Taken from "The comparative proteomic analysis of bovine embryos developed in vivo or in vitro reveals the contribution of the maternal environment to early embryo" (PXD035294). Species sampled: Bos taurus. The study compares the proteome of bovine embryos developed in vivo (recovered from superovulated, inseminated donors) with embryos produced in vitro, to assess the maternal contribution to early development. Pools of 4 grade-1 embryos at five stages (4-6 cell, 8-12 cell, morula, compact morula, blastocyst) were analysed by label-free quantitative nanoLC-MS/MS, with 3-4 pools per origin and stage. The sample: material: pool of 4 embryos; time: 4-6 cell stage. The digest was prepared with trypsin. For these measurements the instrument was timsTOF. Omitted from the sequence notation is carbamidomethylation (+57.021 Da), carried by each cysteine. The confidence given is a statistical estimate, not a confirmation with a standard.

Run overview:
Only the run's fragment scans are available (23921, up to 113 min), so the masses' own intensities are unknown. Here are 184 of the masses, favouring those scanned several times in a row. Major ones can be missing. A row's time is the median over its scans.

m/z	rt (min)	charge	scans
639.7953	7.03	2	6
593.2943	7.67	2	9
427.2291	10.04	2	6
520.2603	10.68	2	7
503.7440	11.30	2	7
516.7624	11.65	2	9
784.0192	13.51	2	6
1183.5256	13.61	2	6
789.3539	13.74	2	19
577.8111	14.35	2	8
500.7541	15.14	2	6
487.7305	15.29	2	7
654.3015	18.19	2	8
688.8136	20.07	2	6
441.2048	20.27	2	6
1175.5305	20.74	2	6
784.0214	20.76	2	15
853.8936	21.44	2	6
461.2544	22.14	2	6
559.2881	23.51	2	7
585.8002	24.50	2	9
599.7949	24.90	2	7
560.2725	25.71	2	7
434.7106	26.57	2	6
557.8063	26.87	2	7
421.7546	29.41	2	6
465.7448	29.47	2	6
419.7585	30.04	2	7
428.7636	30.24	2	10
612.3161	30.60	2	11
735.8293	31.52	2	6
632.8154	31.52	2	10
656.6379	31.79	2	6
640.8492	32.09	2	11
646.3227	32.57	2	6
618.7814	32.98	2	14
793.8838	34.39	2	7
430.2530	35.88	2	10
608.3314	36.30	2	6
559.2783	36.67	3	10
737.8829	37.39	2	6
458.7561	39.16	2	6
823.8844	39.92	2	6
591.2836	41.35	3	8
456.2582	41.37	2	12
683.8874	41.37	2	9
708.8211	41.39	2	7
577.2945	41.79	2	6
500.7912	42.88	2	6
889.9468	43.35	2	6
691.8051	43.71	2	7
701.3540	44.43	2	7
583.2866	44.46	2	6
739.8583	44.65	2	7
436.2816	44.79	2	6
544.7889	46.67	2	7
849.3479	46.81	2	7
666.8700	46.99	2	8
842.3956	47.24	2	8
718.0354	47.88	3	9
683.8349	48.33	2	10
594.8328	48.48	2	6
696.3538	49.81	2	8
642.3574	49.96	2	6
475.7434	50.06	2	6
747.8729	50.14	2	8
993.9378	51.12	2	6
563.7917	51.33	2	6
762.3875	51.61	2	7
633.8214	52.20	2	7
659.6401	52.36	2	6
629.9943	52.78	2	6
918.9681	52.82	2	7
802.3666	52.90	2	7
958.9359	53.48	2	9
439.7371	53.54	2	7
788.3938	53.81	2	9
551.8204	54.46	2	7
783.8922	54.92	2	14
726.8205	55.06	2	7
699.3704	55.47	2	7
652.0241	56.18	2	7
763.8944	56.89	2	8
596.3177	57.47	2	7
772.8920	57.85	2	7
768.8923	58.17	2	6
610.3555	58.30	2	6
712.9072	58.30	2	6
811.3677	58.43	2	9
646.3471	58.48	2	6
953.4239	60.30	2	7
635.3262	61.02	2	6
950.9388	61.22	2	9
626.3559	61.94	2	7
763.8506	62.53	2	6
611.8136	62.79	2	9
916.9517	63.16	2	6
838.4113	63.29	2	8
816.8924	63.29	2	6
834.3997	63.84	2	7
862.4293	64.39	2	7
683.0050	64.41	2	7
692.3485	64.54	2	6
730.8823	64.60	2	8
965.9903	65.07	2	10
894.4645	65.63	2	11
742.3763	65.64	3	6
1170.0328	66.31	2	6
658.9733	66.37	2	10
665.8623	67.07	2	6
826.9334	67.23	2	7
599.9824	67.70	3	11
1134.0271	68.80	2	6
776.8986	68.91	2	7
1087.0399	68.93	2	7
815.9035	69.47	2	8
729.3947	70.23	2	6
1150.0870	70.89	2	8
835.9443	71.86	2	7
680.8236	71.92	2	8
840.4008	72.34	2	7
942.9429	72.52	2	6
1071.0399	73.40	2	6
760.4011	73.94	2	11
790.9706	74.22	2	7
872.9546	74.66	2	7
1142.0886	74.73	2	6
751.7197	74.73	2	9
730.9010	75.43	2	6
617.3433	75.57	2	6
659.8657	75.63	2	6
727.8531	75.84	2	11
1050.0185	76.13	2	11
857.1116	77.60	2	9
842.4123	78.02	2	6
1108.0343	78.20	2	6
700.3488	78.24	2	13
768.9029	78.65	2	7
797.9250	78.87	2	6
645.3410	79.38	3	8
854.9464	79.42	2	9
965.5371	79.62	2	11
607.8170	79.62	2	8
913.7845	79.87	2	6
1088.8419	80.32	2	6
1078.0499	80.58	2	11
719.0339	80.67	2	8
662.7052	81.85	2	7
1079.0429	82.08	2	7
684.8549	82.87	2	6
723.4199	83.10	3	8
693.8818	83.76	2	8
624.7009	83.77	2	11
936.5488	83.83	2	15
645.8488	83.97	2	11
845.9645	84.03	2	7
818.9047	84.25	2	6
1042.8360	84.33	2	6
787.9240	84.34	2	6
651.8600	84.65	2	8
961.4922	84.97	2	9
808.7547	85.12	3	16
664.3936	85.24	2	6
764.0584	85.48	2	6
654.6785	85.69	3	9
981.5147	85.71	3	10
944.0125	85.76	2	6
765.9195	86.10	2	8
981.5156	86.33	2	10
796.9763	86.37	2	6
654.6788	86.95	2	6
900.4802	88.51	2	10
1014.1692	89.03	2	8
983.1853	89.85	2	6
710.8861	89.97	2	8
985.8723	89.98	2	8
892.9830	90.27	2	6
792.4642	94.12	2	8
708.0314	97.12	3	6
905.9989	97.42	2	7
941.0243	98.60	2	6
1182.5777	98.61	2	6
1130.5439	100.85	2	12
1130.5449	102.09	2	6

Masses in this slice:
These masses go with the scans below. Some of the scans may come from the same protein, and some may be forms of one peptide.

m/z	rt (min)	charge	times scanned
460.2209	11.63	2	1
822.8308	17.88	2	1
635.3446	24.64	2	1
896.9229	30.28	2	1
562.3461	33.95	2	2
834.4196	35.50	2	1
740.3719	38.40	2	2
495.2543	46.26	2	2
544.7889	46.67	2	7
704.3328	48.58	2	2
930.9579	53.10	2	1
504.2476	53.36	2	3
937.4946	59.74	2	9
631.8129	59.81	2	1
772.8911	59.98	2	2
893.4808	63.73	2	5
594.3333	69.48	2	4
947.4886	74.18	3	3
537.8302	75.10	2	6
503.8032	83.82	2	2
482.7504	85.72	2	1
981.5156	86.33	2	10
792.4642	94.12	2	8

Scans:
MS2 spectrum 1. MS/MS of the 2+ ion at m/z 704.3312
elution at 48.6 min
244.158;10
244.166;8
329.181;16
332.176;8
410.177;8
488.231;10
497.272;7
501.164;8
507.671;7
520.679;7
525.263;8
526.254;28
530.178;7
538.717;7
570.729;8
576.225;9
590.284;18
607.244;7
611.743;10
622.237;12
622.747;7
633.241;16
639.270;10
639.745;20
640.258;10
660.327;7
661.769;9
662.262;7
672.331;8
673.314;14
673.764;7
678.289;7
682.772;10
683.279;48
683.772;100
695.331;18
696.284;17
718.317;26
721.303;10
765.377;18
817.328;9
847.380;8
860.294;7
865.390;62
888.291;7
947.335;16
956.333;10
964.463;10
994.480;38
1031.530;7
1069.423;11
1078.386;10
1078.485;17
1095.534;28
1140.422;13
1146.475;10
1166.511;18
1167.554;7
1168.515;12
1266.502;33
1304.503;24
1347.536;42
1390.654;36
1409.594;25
Peaks accounted for: 244.166 [y2], 329.181 [b3], 488.231 [y4], 525.263 [b5-H2O], 526.254 [b5-NH3], 672.331 [b6-H2O], 673.314 [b6-NH3], 695.331 [precursor-H2O^2], 718.317 [y6], 847.380 [y7-H2O], 865.390 [y7], 964.463 [y8], 1146.475 [b10-H2O], 1166.511 [y10]
Candidates, best first:
1. QLSDVFETEDPK - high, 99%
From: Cell division cycle associated 3 (CDCA3, Q3T0V6)

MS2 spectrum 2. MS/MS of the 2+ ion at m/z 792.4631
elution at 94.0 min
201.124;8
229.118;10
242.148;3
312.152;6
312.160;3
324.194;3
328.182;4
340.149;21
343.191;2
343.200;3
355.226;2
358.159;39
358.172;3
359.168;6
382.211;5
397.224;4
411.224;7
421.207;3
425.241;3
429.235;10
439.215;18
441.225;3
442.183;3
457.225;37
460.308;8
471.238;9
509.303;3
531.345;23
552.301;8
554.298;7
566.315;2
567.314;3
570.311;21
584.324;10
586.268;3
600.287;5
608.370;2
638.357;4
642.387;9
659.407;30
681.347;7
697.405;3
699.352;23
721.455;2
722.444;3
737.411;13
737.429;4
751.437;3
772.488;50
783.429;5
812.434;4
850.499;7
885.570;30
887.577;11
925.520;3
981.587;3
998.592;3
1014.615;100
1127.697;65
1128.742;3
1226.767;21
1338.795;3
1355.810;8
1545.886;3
Peaks accounted for: 201.124 [a2], 229.118 [b2], 242.148 [int(IQ)], 328.182 [int(VEV)], 340.149 [b3-H2O], 358.159 [b3], 429.235 [a4], 439.215 [b4-H2O], 457.225 [b4], 460.308 [y4], 531.345 [y5], 552.301 [b5-H2O], 570.311 [b5], 659.407 [y6], 681.347 [b6-H2O], 699.352 [b6], 772.488 [y7], 812.434 [b7], 885.570 [y8], 925.520 [b8], 1014.615 [y9], 1127.697 [y10], 1226.767 [y11], 1338.795 [y12-NH3], 1355.810 [y12]
Candidates, best first:
1. EVEVIEIIQATVIK - high, 99%
From: Major vault protein (MVP, Q3SYU9)

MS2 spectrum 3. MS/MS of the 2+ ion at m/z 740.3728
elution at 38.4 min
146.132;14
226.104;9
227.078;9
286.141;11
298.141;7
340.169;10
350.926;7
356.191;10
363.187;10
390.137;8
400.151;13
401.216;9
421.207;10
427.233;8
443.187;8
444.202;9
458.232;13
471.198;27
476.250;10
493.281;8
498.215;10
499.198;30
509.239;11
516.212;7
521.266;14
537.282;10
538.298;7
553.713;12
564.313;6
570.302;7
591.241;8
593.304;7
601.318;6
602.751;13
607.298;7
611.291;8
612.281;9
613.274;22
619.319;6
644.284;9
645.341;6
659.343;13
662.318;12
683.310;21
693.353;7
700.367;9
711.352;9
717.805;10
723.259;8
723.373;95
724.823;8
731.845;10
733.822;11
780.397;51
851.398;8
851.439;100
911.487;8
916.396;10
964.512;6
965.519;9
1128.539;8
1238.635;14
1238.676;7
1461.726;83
Peaks accounted for: 298.141 [int(PAE)], 356.191 [b3], 401.216 [y3], 498.215 [b4-H2O], 499.198 [b4-NH3], 611.291 [b5-H2O], 612.281 [b5-NH3], 619.319 [y12^2], 683.310 [b6-NH3], 723.373 [y7], 731.845 [precursor-NH3^2], 780.397 [y8], 851.439 [y9], 964.512 [y10]
Candidates, best first:
1. QNLCLAGPGPAEPR - high, 99%
From: Lysophosphatidylserine lipase ABHD12 (ABHD12, Q08DW9)

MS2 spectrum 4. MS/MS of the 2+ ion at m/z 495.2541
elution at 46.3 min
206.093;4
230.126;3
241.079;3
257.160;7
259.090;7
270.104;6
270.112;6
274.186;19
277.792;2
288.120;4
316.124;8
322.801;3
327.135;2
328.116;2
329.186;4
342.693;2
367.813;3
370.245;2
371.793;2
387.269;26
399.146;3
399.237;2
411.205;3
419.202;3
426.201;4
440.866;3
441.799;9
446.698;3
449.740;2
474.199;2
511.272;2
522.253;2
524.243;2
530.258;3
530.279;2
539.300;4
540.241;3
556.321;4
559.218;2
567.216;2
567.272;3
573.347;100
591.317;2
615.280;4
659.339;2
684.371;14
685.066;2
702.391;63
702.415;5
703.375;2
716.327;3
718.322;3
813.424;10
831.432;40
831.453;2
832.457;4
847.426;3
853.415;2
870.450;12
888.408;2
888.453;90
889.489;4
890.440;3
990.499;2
Peaks accounted for: 241.079 [int(EE-H2O)], 257.160 [y2-NH3], 259.090 [int(EE)], 274.186 [y2], 288.120 [b3], 342.693 [y5-H2O^2], 370.245 [y3-NH3], 387.269 [y3], 399.146 [b4-H2O], 399.237 [int(WLV)], 556.321 [y4-NH3], 573.347 [y4], 702.391 [y5], 716.327 [b6], 813.424 [y6-H2O], 831.432 [y6], 870.450 [y7-H2O], 888.453 [y7]
Candidates, best first:
1. TGEEWLVR - high, 99%
From: Major vault protein (MVP, Q3SYU9)

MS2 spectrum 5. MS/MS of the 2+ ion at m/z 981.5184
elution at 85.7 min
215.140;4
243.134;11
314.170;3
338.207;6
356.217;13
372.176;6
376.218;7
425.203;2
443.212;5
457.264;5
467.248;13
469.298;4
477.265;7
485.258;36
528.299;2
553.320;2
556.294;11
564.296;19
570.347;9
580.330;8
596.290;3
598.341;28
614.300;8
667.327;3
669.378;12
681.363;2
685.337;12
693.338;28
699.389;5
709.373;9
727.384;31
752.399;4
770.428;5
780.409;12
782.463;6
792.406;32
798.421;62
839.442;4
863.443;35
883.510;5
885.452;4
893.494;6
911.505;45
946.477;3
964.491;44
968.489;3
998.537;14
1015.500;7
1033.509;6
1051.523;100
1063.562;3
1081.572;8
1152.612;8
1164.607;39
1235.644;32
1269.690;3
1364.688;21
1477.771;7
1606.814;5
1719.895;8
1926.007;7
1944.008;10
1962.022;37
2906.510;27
Peaks accounted for: 215.140 [a2], 243.134 [b2], 314.170 [int(LEA)], 338.207 [b3-H2O], 356.217 [b3], 372.176 [int(ELE)], 376.218 [y4], 443.212 [int(ELEA)], 457.264 [a4], 467.248 [b4-H2O], 469.298 [int(LLEL)], 477.265 [y5], 485.258 [b4], 564.296 [y6], 570.347 [a5], 580.330 [b5-H2O], 598.341 [b5], 693.338 [y7], 699.389 [a6], 709.373 [b6-H2O], 727.384 [b6], 770.428 [a7], 780.409 [b7-H2O], 792.406 [y8], 798.421 [b7], 863.443 [y9], 883.510 [a8], 893.494 [b8-H2O], 911.505 [b8], 946.477 [y10-H2O], 964.491 [y10], 998.537 [b9], 1033.509 [y11-H2O], 1051.523 [y11], 1081.572 [b10-H2O], 1152.612 [b11-H2O], 1164.607 [y12], 1235.644 [y13], 1269.690 [b12], 1364.688 [y14], 1477.771 [y15], 1606.814 [y16], 1719.895 [y17], 1962.022 [precursor]
Candidates, best first:
1. ELLELEALSTAVESTGTAK - high, 99%
From: Major vault protein (MVP, Q3SYU9)

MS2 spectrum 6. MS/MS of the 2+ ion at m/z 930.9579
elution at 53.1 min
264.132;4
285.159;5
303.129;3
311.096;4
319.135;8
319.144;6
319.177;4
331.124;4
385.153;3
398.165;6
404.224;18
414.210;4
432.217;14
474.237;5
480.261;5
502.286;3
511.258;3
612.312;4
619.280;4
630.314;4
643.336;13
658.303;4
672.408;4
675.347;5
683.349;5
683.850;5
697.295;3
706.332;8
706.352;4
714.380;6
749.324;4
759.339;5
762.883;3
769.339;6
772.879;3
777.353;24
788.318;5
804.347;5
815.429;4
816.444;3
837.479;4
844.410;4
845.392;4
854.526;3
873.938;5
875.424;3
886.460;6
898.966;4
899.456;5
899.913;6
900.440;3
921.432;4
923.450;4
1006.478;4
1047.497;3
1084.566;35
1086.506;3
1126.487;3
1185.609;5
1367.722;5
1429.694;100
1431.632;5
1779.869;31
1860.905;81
Peaks accounted for: 319.144 [b4], 398.165 [int(PEGN)], 414.210 [b5-H2O], 432.217 [b5], 511.258 [b6-H2O], 612.312 [b7-CH4SO], 643.336 [y6], 658.303 [b7-H2O], 706.352 [y14-H2O^2], 714.380 [y7], 759.339 [b8-H2O], 762.883 [y15-H2O^2], 777.353 [b8], 815.429 [y8], 873.938 [y17^2], 886.460 [y9], 898.966 [precursor-CH4SO^2], 1084.566 [y11], 1185.609 [y12], 1429.694 [y14], 1860.905 [precursor]
Candidates, best first:
1. GGGFLPM[Oxidation]TPTATAPEGNVK - high, 99%
From: Inositol 1,4,5-trisphosphate-gated calcium channel ITPR1 (ITPR1, Q9TU34)

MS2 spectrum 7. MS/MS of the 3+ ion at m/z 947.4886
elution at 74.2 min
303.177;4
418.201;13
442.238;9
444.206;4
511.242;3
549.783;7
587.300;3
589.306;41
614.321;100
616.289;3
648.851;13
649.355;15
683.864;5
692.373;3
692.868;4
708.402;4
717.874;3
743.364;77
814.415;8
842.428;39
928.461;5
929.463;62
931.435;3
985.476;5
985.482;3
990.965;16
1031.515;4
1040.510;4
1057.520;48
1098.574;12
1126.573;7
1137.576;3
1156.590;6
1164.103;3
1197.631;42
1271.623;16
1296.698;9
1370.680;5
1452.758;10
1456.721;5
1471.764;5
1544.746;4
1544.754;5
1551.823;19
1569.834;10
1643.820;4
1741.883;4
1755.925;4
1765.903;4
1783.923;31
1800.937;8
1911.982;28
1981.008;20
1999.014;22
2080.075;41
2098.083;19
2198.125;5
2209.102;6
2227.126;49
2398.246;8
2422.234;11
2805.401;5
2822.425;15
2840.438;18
Peaks accounted for: 303.177 [y2], 418.201 [y3], 442.238 [b4], 444.206 [int(QSVE)], 549.783 [b10^2], 589.306 [b5], 614.321 [y5], 648.851 [b12^2], 649.355 [b12^2+i], 683.864 [b13-NH3^2], 692.373 [b13^2], 692.868 [b13^2+i], 743.364 [y6], 814.415 [b7], 842.428 [y7], 928.461 [b8], 929.463 [y8], 985.482 [b9], 1057.520 [y9], 1098.574 [b10], 1126.573 [y21^2], 1156.590 [y10], 1197.631 [b11], 1271.623 [y11], 1296.698 [b12], 1370.680 [y12], 1452.758 [b14-H2O], 1544.754 [y14], 1551.823 [b15-H2O], 1569.834 [b15], 1643.820 [y15], 1755.925 [a17], 1765.903 [b17-H2O], 1783.923 [b17], 1911.982 [b18], 1981.008 [b19-H2O], 1999.014 [b19], 2080.075 [b20-H2O], 2098.083 [b20], 2209.102 [b21-H2O], 2227.126 [b21], 2840.438 [precursor]
Candidates, best first:
1. DRAVFPQNGLVVSSVDVQSVEPVDQR - high, 99%
From: Major vault protein (MVP, Q3SYU9)

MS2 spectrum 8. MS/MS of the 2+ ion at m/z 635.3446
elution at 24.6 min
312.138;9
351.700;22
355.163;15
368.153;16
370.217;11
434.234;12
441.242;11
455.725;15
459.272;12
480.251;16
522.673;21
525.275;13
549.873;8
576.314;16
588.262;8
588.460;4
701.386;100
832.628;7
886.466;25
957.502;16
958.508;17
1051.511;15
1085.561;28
Peaks accounted for: 434.234 [y4], 441.242 [b5], 701.386 [y7], 886.466 [y9], 957.502 [y10], 958.508 [y10+i], 1085.561 [y11]
Candidates, best first:
1. ALQAGQPGLTSAR - high, 99%
From: 11-beta-hydroxysteroid dehydrogenase type 2 (HSD11B2, O77667)

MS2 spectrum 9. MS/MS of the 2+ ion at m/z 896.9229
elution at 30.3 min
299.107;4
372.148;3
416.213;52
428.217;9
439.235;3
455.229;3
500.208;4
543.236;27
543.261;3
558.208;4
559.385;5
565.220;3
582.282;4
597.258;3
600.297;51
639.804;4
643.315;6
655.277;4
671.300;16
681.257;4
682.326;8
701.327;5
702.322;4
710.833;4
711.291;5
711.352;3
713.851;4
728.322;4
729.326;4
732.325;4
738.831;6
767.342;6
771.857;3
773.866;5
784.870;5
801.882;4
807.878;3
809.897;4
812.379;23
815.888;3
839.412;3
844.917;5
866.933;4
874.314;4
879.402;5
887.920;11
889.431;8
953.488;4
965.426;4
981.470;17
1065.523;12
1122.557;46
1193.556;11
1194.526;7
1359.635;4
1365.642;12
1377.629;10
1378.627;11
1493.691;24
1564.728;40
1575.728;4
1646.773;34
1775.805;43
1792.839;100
Peaks accounted for: 372.148 [int(QDQ)], 416.213 [y4], 428.217 [b4], 543.236 [b5], 582.282 [y6-H2O], 600.297 [y6], 671.300 [b6], 711.291 [b7-NH3], 728.322 [b7], 729.326 [b14-NH3^2], 738.831 [y14-NH3^2], 773.866 [y15-H2O^2], 812.379 [y8], 839.412 [y16^2], 887.920 [precursor-H2O^2], 981.470 [b9], 1065.523 [y10], 1122.557 [y11], 1193.556 [b11], 1359.635 [b13-H2O], 1365.642 [y13], 1377.629 [b13], 1378.627 [b13+i], 1493.691 [y14], 1564.728 [y15], 1575.728 [b15], 1646.773 [b16], 1792.839 [precursor]
Candidates, best first:
1. DIAQDQGPRPDPSPTAQ - high, 99%
From: 11-beta-hydroxysteroid dehydrogenase type 2 (HSD11B2, O77667)

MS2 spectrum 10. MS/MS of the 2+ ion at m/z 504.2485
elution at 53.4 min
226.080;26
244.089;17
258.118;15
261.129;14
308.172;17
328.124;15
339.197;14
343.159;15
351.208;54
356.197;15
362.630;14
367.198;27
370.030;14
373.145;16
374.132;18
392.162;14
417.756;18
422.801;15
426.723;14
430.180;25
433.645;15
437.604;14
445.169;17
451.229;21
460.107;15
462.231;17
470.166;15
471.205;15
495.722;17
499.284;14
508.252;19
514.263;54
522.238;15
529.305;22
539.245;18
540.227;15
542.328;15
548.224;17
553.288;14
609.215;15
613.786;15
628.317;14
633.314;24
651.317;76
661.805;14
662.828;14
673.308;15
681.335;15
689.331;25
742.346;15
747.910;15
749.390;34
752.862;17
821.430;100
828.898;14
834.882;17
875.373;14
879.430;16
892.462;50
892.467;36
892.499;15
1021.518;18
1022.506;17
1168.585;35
Peaks accounted for: none made
Candidates, best first: unassigned

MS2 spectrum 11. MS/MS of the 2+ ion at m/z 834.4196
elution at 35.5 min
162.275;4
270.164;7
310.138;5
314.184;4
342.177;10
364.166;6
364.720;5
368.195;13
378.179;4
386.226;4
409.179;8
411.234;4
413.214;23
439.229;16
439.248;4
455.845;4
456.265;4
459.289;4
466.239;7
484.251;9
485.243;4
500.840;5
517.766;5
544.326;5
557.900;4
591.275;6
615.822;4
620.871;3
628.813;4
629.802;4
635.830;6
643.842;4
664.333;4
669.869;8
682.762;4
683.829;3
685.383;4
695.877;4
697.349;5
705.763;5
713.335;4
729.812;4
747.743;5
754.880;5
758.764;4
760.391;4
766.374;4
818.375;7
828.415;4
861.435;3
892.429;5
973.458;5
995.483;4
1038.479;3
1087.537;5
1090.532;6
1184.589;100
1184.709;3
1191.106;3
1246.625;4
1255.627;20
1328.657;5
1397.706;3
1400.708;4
Peaks accounted for: 314.184 [a5], 342.177 [b5], 413.214 [b6], 466.239 [b7-H2O], 484.251 [b7], 544.326 [y4], 760.391 [y6], 861.435 [y7], 973.458 [y8-NH3], 995.483 [b12], 1087.537 [y9], 1184.589 [y10], 1255.627 [y11], 1397.706 [y13]
Candidates, best first:
1. GAAAAAAPPETSEHLFK - high, 99%
From: RAB32, member RAS oncogene family (RAB32, E1BA60)

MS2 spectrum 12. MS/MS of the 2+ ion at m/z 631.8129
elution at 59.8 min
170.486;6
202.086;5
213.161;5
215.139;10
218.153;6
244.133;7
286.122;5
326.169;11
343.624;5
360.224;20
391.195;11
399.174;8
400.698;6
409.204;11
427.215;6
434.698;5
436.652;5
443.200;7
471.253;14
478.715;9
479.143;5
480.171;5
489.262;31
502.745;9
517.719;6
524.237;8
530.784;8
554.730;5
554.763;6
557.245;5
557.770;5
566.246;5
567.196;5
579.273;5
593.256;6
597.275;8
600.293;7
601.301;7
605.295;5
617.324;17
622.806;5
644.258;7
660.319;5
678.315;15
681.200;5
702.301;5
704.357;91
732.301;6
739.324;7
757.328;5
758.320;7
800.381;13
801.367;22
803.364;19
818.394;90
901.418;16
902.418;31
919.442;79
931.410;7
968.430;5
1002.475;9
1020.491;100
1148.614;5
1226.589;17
Peaks accounted for: 215.139 [a2], 218.153 [y2], 326.169 [b3-H2O], 360.224 [y4], 400.698 [y8-H2O^2], 427.215 [b4-H2O], 471.253 [y5-H2O], 489.262 [y5], 600.293 [y6-NH3], 617.324 [y6], 622.806 [precursor-H2O^2], 704.357 [y7], 757.328 [b7-NH3], 800.381 [y8-H2O], 801.367 [y8-NH3], 818.394 [y8], 902.418 [y9-NH3], 919.442 [y9], 1002.475 [y10-H2O], 1020.491 [y10]
Candidates, best first:
1. EITTNSQEAAAK - high, 99%
From: a variant or close relative of Major vault protein (MVP, Q3SYU9)

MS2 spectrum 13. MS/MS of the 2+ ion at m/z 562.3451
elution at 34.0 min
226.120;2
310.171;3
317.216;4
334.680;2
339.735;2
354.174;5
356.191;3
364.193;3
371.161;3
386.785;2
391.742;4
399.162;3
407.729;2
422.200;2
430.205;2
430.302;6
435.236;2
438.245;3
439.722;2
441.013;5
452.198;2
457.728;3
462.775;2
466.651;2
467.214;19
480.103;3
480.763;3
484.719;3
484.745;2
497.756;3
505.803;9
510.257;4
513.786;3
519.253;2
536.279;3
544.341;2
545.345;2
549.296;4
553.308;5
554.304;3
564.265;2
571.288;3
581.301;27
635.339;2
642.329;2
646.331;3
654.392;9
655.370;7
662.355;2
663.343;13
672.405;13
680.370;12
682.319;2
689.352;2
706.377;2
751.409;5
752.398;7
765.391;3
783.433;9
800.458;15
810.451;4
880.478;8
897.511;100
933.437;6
Peaks accounted for: 317.216 [y3], 354.174 [int(PQQ)], 356.191 [int(QNL)], 430.302 [y4], 505.803 [y9^2], 544.341 [y5], 581.301 [int(PQQNL)], 655.370 [y6-NH3], 672.405 [y6], 680.370 [int(PQQNLV)], 783.433 [y7-NH3], 800.458 [y7], 880.478 [y8-NH3], 897.511 [y8]
Candidates, best first:
1. ILPQQNLVAK - high, 99%
From: Prominin 2 (PROM2, E1BM92)

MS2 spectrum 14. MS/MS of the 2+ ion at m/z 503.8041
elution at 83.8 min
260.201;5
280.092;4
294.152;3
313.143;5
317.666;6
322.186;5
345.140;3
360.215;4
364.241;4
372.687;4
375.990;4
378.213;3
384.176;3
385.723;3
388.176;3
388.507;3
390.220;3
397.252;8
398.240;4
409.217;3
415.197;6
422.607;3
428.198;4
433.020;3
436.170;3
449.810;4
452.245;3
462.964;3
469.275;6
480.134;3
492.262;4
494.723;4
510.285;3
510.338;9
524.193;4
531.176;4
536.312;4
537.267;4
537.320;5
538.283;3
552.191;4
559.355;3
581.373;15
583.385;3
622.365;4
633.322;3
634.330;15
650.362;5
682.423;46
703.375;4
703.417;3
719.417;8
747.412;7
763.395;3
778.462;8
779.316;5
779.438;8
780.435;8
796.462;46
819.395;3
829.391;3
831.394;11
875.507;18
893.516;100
Peaks accounted for: 322.186 [int(ALH)], 390.220 [y7-NH3^2], 397.252 [y3], 510.338 [y4], 581.373 [y5], 634.330 [int(PNTALH)], 682.423 [y6], 719.417 [a7], 747.412 [b7], 778.462 [y7-H2O], 779.438 [y7-NH3], 796.462 [y7], 875.507 [y8-H2O], 893.516 [y8]
Candidates, best first:
1. LPNTALHLK - high, 99%
From: Major vault protein (MVP, Q3SYU9)

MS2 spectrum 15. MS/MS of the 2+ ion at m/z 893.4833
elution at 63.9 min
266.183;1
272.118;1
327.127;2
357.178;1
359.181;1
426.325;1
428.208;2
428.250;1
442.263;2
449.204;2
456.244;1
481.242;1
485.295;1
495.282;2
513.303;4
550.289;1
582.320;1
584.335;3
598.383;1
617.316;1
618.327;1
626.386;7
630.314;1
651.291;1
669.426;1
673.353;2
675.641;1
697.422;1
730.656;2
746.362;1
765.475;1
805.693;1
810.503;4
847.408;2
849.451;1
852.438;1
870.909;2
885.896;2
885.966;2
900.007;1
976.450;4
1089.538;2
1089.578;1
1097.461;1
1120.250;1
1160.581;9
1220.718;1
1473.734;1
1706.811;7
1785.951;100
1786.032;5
Peaks accounted for: 442.263 [b4], 495.282 [b5-H2O], 513.303 [b5], 617.316 [y5], 626.386 [b6], 669.426 [a7], 697.422 [b7], 746.362 [y6], 810.503 [b8], 847.408 [y7], 976.450 [y8], 1089.538 [y9], 1160.581 [y10], 1473.734 [y13], 1785.951 [precursor]
Candidates, best first:
1. LKAEALAIETEAELER - high, 99%
From: Major vault protein (MVP, Q3SYU9)

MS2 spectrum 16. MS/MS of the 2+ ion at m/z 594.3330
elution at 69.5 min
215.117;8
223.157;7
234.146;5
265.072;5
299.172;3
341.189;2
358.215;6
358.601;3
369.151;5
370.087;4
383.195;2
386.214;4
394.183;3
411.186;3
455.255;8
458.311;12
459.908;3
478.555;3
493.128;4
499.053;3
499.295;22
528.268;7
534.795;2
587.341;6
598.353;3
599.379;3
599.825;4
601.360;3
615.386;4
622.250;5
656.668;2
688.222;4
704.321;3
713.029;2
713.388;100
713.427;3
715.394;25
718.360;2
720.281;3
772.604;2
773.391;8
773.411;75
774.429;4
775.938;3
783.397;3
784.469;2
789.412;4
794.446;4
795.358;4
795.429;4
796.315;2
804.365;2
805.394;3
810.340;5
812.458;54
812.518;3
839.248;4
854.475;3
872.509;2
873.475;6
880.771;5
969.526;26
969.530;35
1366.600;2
Peaks accounted for: none made
Candidates, best first: unassigned

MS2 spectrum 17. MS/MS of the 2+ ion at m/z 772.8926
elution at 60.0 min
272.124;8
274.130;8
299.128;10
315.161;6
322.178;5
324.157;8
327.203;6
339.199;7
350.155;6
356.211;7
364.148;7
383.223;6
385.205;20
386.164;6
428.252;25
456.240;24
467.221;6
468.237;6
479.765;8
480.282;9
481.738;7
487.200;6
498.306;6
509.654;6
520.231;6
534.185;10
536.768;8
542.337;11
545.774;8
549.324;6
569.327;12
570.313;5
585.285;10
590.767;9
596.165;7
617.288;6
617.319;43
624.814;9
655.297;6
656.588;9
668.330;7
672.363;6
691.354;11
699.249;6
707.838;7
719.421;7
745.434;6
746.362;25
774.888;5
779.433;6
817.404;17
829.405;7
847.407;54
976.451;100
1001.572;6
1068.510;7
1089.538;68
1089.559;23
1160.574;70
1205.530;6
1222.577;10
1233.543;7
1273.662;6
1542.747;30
Compared with scan 15, the neutral mass is about 241.18 Da lighter. Recurring here: scan 15's y5, y6, y7, y8, y9 and y10. Shifted by that mass: scan 15's b5 to 272.124 (b3 here), b6 to 385.205 (b4 here), b7 to 456.240 (b5 here), b8 to 569.327 (b6 here).
Peaks accounted for: 272.124 [b3], 385.205 [b4], 456.240 [b5], 536.768 [y9-NH3^2], 569.327 [b6], 617.319 [y5], 746.362 [y6], 829.405 [y7-H2O], 847.407 [y7], 976.451 [y8], 1089.538 [y9], 1160.574 [y10], 1273.662 [y11]
Candidates, best first:
1. AEALAIETEAELER - high, 99%
From: Major vault protein (MVP, Q3SYU9)

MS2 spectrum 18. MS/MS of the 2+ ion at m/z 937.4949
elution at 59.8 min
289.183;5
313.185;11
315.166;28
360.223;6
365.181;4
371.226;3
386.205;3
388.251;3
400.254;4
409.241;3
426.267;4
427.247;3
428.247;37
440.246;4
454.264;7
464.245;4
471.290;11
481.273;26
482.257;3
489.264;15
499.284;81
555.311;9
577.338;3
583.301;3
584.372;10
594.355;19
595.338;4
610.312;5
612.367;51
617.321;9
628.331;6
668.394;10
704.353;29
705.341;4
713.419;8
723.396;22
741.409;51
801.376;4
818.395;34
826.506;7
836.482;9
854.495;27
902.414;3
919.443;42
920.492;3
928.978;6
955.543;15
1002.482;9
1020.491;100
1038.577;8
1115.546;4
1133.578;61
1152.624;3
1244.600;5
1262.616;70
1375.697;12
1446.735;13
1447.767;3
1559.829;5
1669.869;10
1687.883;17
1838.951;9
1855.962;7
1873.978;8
Against scan 12, this peptide measures about 611.36 Da heavier. The peaks in common include scan 12's y4, y5, y6, y7, y8, y9 and y10.
Peaks accounted for: 289.183 [y3], 313.185 [int(QLA)], 315.166 [b3], 360.223 [y4], 400.254 [a4], 426.267 [int(QLAI)], 428.247 [b4], 471.290 [a5], 481.273 [b5-H2O], 482.257 [b5-NH3], 489.264 [y5], 499.284 [b5], 584.372 [a6], 594.355 [b6-H2O], 595.338 [b6-NH3], 612.367 [b6], 617.321 [y6], 704.353 [y7], 713.419 [a7], 723.396 [b7-H2O], 741.409 [b7], 801.376 [y8-NH3], 818.395 [y8], 836.482 [b8-H2O], 854.495 [b8], 902.414 [y9-NH3], 919.443 [y9], 928.978 [precursor-NH3^2], 955.543 [b9], 1002.482 [y10-H2O], 1020.491 [y10], 1038.577 [b10-H2O], 1133.578 [y11], 1152.624 [b11-H2O], 1244.600 [y12-H2O], 1262.616 [y12], 1375.697 [y13], 1446.735 [y14], 1559.829 [y15], 1669.869 [y16-H2O], 1687.883 [y16], 1873.978 [precursor]
Candidates, best first:
1. SVQLAIEITTNSQEAAAK - high, 99%
From: a variant or close relative of Major vault protein (MVP, Q3SYU9)

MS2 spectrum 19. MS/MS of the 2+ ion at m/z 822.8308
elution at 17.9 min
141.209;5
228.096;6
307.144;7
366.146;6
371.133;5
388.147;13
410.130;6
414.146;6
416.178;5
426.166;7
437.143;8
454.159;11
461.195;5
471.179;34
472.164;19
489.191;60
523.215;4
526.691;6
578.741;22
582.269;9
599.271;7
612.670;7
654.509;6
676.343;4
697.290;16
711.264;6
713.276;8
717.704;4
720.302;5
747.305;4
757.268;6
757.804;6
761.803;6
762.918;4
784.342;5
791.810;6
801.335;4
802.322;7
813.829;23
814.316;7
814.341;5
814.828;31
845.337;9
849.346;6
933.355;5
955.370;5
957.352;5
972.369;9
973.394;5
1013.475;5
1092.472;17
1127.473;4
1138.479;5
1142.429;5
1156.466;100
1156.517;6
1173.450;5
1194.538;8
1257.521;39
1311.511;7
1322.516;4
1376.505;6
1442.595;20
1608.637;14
Peaks accounted for: 307.144 [y2], 388.147 [b4], 461.195 [a5], 471.179 [b5-H2O], 472.164 [b5-NH3], 489.191 [b5], 578.741 [y9^2], 582.269 [y4], 697.290 [y5], 801.335 [b8], 813.829 [precursor-H2O^2], 814.316 [precursor-NH3^2], 955.370 [y7-NH3], 1092.472 [y9-CH4SO], 1138.479 [y9-H2O], 1156.466 [y9], 1173.450 [b11-H2O], 1257.521 [y10], 1442.595 [y12]
Candidates, best first:
1. DSGQTPSQM[Oxidation]DQFCK - high, 99%
From: RAB32, member RAS oncogene family (RAB32, E1BA60)

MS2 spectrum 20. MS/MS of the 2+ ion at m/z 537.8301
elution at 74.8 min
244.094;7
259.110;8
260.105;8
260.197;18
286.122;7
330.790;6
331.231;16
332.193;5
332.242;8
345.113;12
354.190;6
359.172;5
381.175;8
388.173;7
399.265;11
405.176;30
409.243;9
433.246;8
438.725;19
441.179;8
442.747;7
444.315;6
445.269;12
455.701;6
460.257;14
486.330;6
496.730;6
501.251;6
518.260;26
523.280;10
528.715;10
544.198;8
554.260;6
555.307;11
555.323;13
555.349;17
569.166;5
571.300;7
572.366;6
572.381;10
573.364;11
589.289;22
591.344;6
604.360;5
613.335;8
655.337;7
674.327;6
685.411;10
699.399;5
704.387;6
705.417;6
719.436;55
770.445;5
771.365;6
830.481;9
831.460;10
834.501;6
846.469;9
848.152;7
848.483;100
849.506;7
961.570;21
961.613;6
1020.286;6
Peaks accounted for: 260.197 [y2], 331.231 [y3], 405.176 [int(EFQ)], 444.315 [y4], 460.257 [int(FQLA)], 518.260 [int(LEFQ)], 555.349 [y5-NH3], 572.381 [y5], 613.335 [b5-H2O], 719.436 [y6], 830.481 [y7-H2O], 831.460 [y7-NH3], 848.483 [y7], 961.570 [y8]
Candidates, best first:
1. LLEFQLALK - high, 99%
From: Stress-induced-phosphoprotein 1 (STIP1, Q3ZBZ8)

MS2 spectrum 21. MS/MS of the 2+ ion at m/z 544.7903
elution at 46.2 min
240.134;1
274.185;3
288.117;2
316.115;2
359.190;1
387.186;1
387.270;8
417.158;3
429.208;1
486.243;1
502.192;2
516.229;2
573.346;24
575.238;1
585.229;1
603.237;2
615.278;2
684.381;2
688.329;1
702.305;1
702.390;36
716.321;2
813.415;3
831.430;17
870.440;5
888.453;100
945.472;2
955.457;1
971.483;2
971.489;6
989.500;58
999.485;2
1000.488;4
Relative to scan 4, the neutral mass is about 99.07 Da heavier. The peaks in common include that scan's y2, y3, y4, y5, y6 and y7. Moved by the same mass: scan 4's b3 to 387.186 (b4 here).
Peaks accounted for: 240.134 [b3-H2O], 274.185 [y2], 288.117 [int(TGE)], 359.190 [a4], 387.186 [b4], 387.270 [y3], 417.158 [int(TGEE)], 429.208 [int(EWL)], 486.243 [y8-H2O^2], 502.192 [int(GEEW)], 516.229 [b5], 573.346 [y4], 684.381 [y5-H2O], 702.305 [b6], 702.390 [y5], 813.415 [y6-H2O], 831.430 [y6], 870.440 [y7-H2O], 888.453 [y7], 971.489 [y8-H2O], 989.500 [y8]
Candidates, best first:
1. VTGEEWLVR - high, 99%
From: Major vault protein (MVP, Q3SYU9)

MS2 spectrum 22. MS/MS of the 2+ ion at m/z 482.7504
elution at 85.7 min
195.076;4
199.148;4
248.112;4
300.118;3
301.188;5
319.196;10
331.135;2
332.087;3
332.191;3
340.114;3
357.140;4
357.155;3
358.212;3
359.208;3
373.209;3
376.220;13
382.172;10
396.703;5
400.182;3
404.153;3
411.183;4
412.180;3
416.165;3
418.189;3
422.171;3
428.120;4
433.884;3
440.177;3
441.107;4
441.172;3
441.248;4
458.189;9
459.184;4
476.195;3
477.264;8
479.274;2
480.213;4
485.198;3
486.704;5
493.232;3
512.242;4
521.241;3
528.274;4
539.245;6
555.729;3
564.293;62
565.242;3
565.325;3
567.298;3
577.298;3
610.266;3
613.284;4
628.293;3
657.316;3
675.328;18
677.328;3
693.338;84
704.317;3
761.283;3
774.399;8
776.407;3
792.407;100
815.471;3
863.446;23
Compared with scan 5, the neutral mass is about 997.54 Da lighter. Shared peaks include that scan's y4, y5, y6, y7, y8 and y9.
Peaks accounted for: 301.188 [y3-H2O], 319.196 [y3], 358.212 [y4-H2O], 376.220 [y4], 396.703 [y8^2], 477.264 [y5], 564.293 [y6], 628.293 [b7-H2O], 675.328 [y7-H2O], 693.338 [y7], 774.399 [y8-H2O], 792.407 [y8], 863.446 [y9]
Candidates, best first:
1. TAVESTGTAK - high, 99%
From: Major vault protein (MVP, Q3SYU9)

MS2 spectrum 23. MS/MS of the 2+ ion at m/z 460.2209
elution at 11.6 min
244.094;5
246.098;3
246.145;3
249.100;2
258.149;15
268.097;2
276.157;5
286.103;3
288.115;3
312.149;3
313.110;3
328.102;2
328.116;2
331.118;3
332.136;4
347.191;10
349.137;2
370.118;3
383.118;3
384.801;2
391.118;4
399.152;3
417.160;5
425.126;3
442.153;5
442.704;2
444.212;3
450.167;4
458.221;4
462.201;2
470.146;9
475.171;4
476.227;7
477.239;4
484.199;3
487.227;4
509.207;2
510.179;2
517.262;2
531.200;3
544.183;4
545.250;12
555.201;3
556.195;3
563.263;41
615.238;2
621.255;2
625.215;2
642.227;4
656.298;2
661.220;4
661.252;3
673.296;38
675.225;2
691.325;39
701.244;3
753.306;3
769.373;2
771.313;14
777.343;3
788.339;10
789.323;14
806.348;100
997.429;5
Peaks accounted for: 258.149 [y2-H2O], 276.157 [y2], 288.115 [int(SEA)], 347.191 [y3], 417.160 [int(SEAE)], 444.212 [b4], 458.221 [y4-H2O], 476.227 [y4], 545.250 [y5-H2O], 563.263 [y5], 691.325 [y6], 788.339 [y7-H2O], 789.323 [y7-NH3], 806.348 [y7]
Candidates, best first:
1. LDQSEAEK - high, 99%
From: Major vault protein (MVP, Q3SYU9)

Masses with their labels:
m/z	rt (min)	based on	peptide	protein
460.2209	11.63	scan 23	LDQSEAEK	MVP
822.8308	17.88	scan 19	DSGQTPSQM[Oxidation]DQFCK	RAB32
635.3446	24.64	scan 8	ALQAGQPGLTSAR	HSD11B2
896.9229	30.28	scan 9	DIAQDQGPRPDPSPTAQ	HSD11B2
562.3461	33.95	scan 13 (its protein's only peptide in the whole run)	ILPQQNLVAK	PROM2 (rests on one peptide)
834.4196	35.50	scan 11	GAAAAAAPPETSEHLFK	RAB32
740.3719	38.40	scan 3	QNLCLAGPGPAEPR	ABHD12
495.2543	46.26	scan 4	TGEEWLVR	MVP
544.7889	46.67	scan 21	VTGEEWLVR	MVP
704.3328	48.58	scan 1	QLSDVFETEDPK	CDCA3
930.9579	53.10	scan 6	GGGFLPM[Oxidation]TPTATAPEGNVK	ITPR1
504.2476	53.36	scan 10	no label	-
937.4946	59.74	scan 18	SVQLAIEITTNSQEAAAK	a variant or close relative of MVP
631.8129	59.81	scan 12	EITTNSQEAAAK	a variant or close relative of MVP
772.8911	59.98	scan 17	AEALAIETEAELER	MVP
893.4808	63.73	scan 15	LKAEALAIETEAELER	MVP
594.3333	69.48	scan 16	no label	-
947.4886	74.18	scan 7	DRAVFPQNGLVVSSVDVQSVEPVDQR	MVP
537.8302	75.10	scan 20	LLEFQLALK	STIP1
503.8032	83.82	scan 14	LPNTALHLK	MVP
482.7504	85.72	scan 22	TAVESTGTAK	MVP
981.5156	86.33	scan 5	ELLELEALSTAVESTGTAK	MVP
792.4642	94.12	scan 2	EVEVIEIIQATVIK	MVP

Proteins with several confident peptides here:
- Scans 2, 4, 5, 7, 12, 14, 15, 17, 18, 21, 22 and 23: 12 peptides of Major vault protein (MVP, Q3SYU9) or of its close relatives.
- Scans 8 and 9: 2 peptides of 11-beta-hydroxysteroid dehydrogenase type 2 (HSD11B2, O77667). These scans cover residues 375-404 of its 404 residues.
- Scans 11 and 19: 2 peptides of RAB32, member RAS oncogene family (RAB32, E1BA60). These scans cover residues 256-272 and 395-408 of its 469 residues.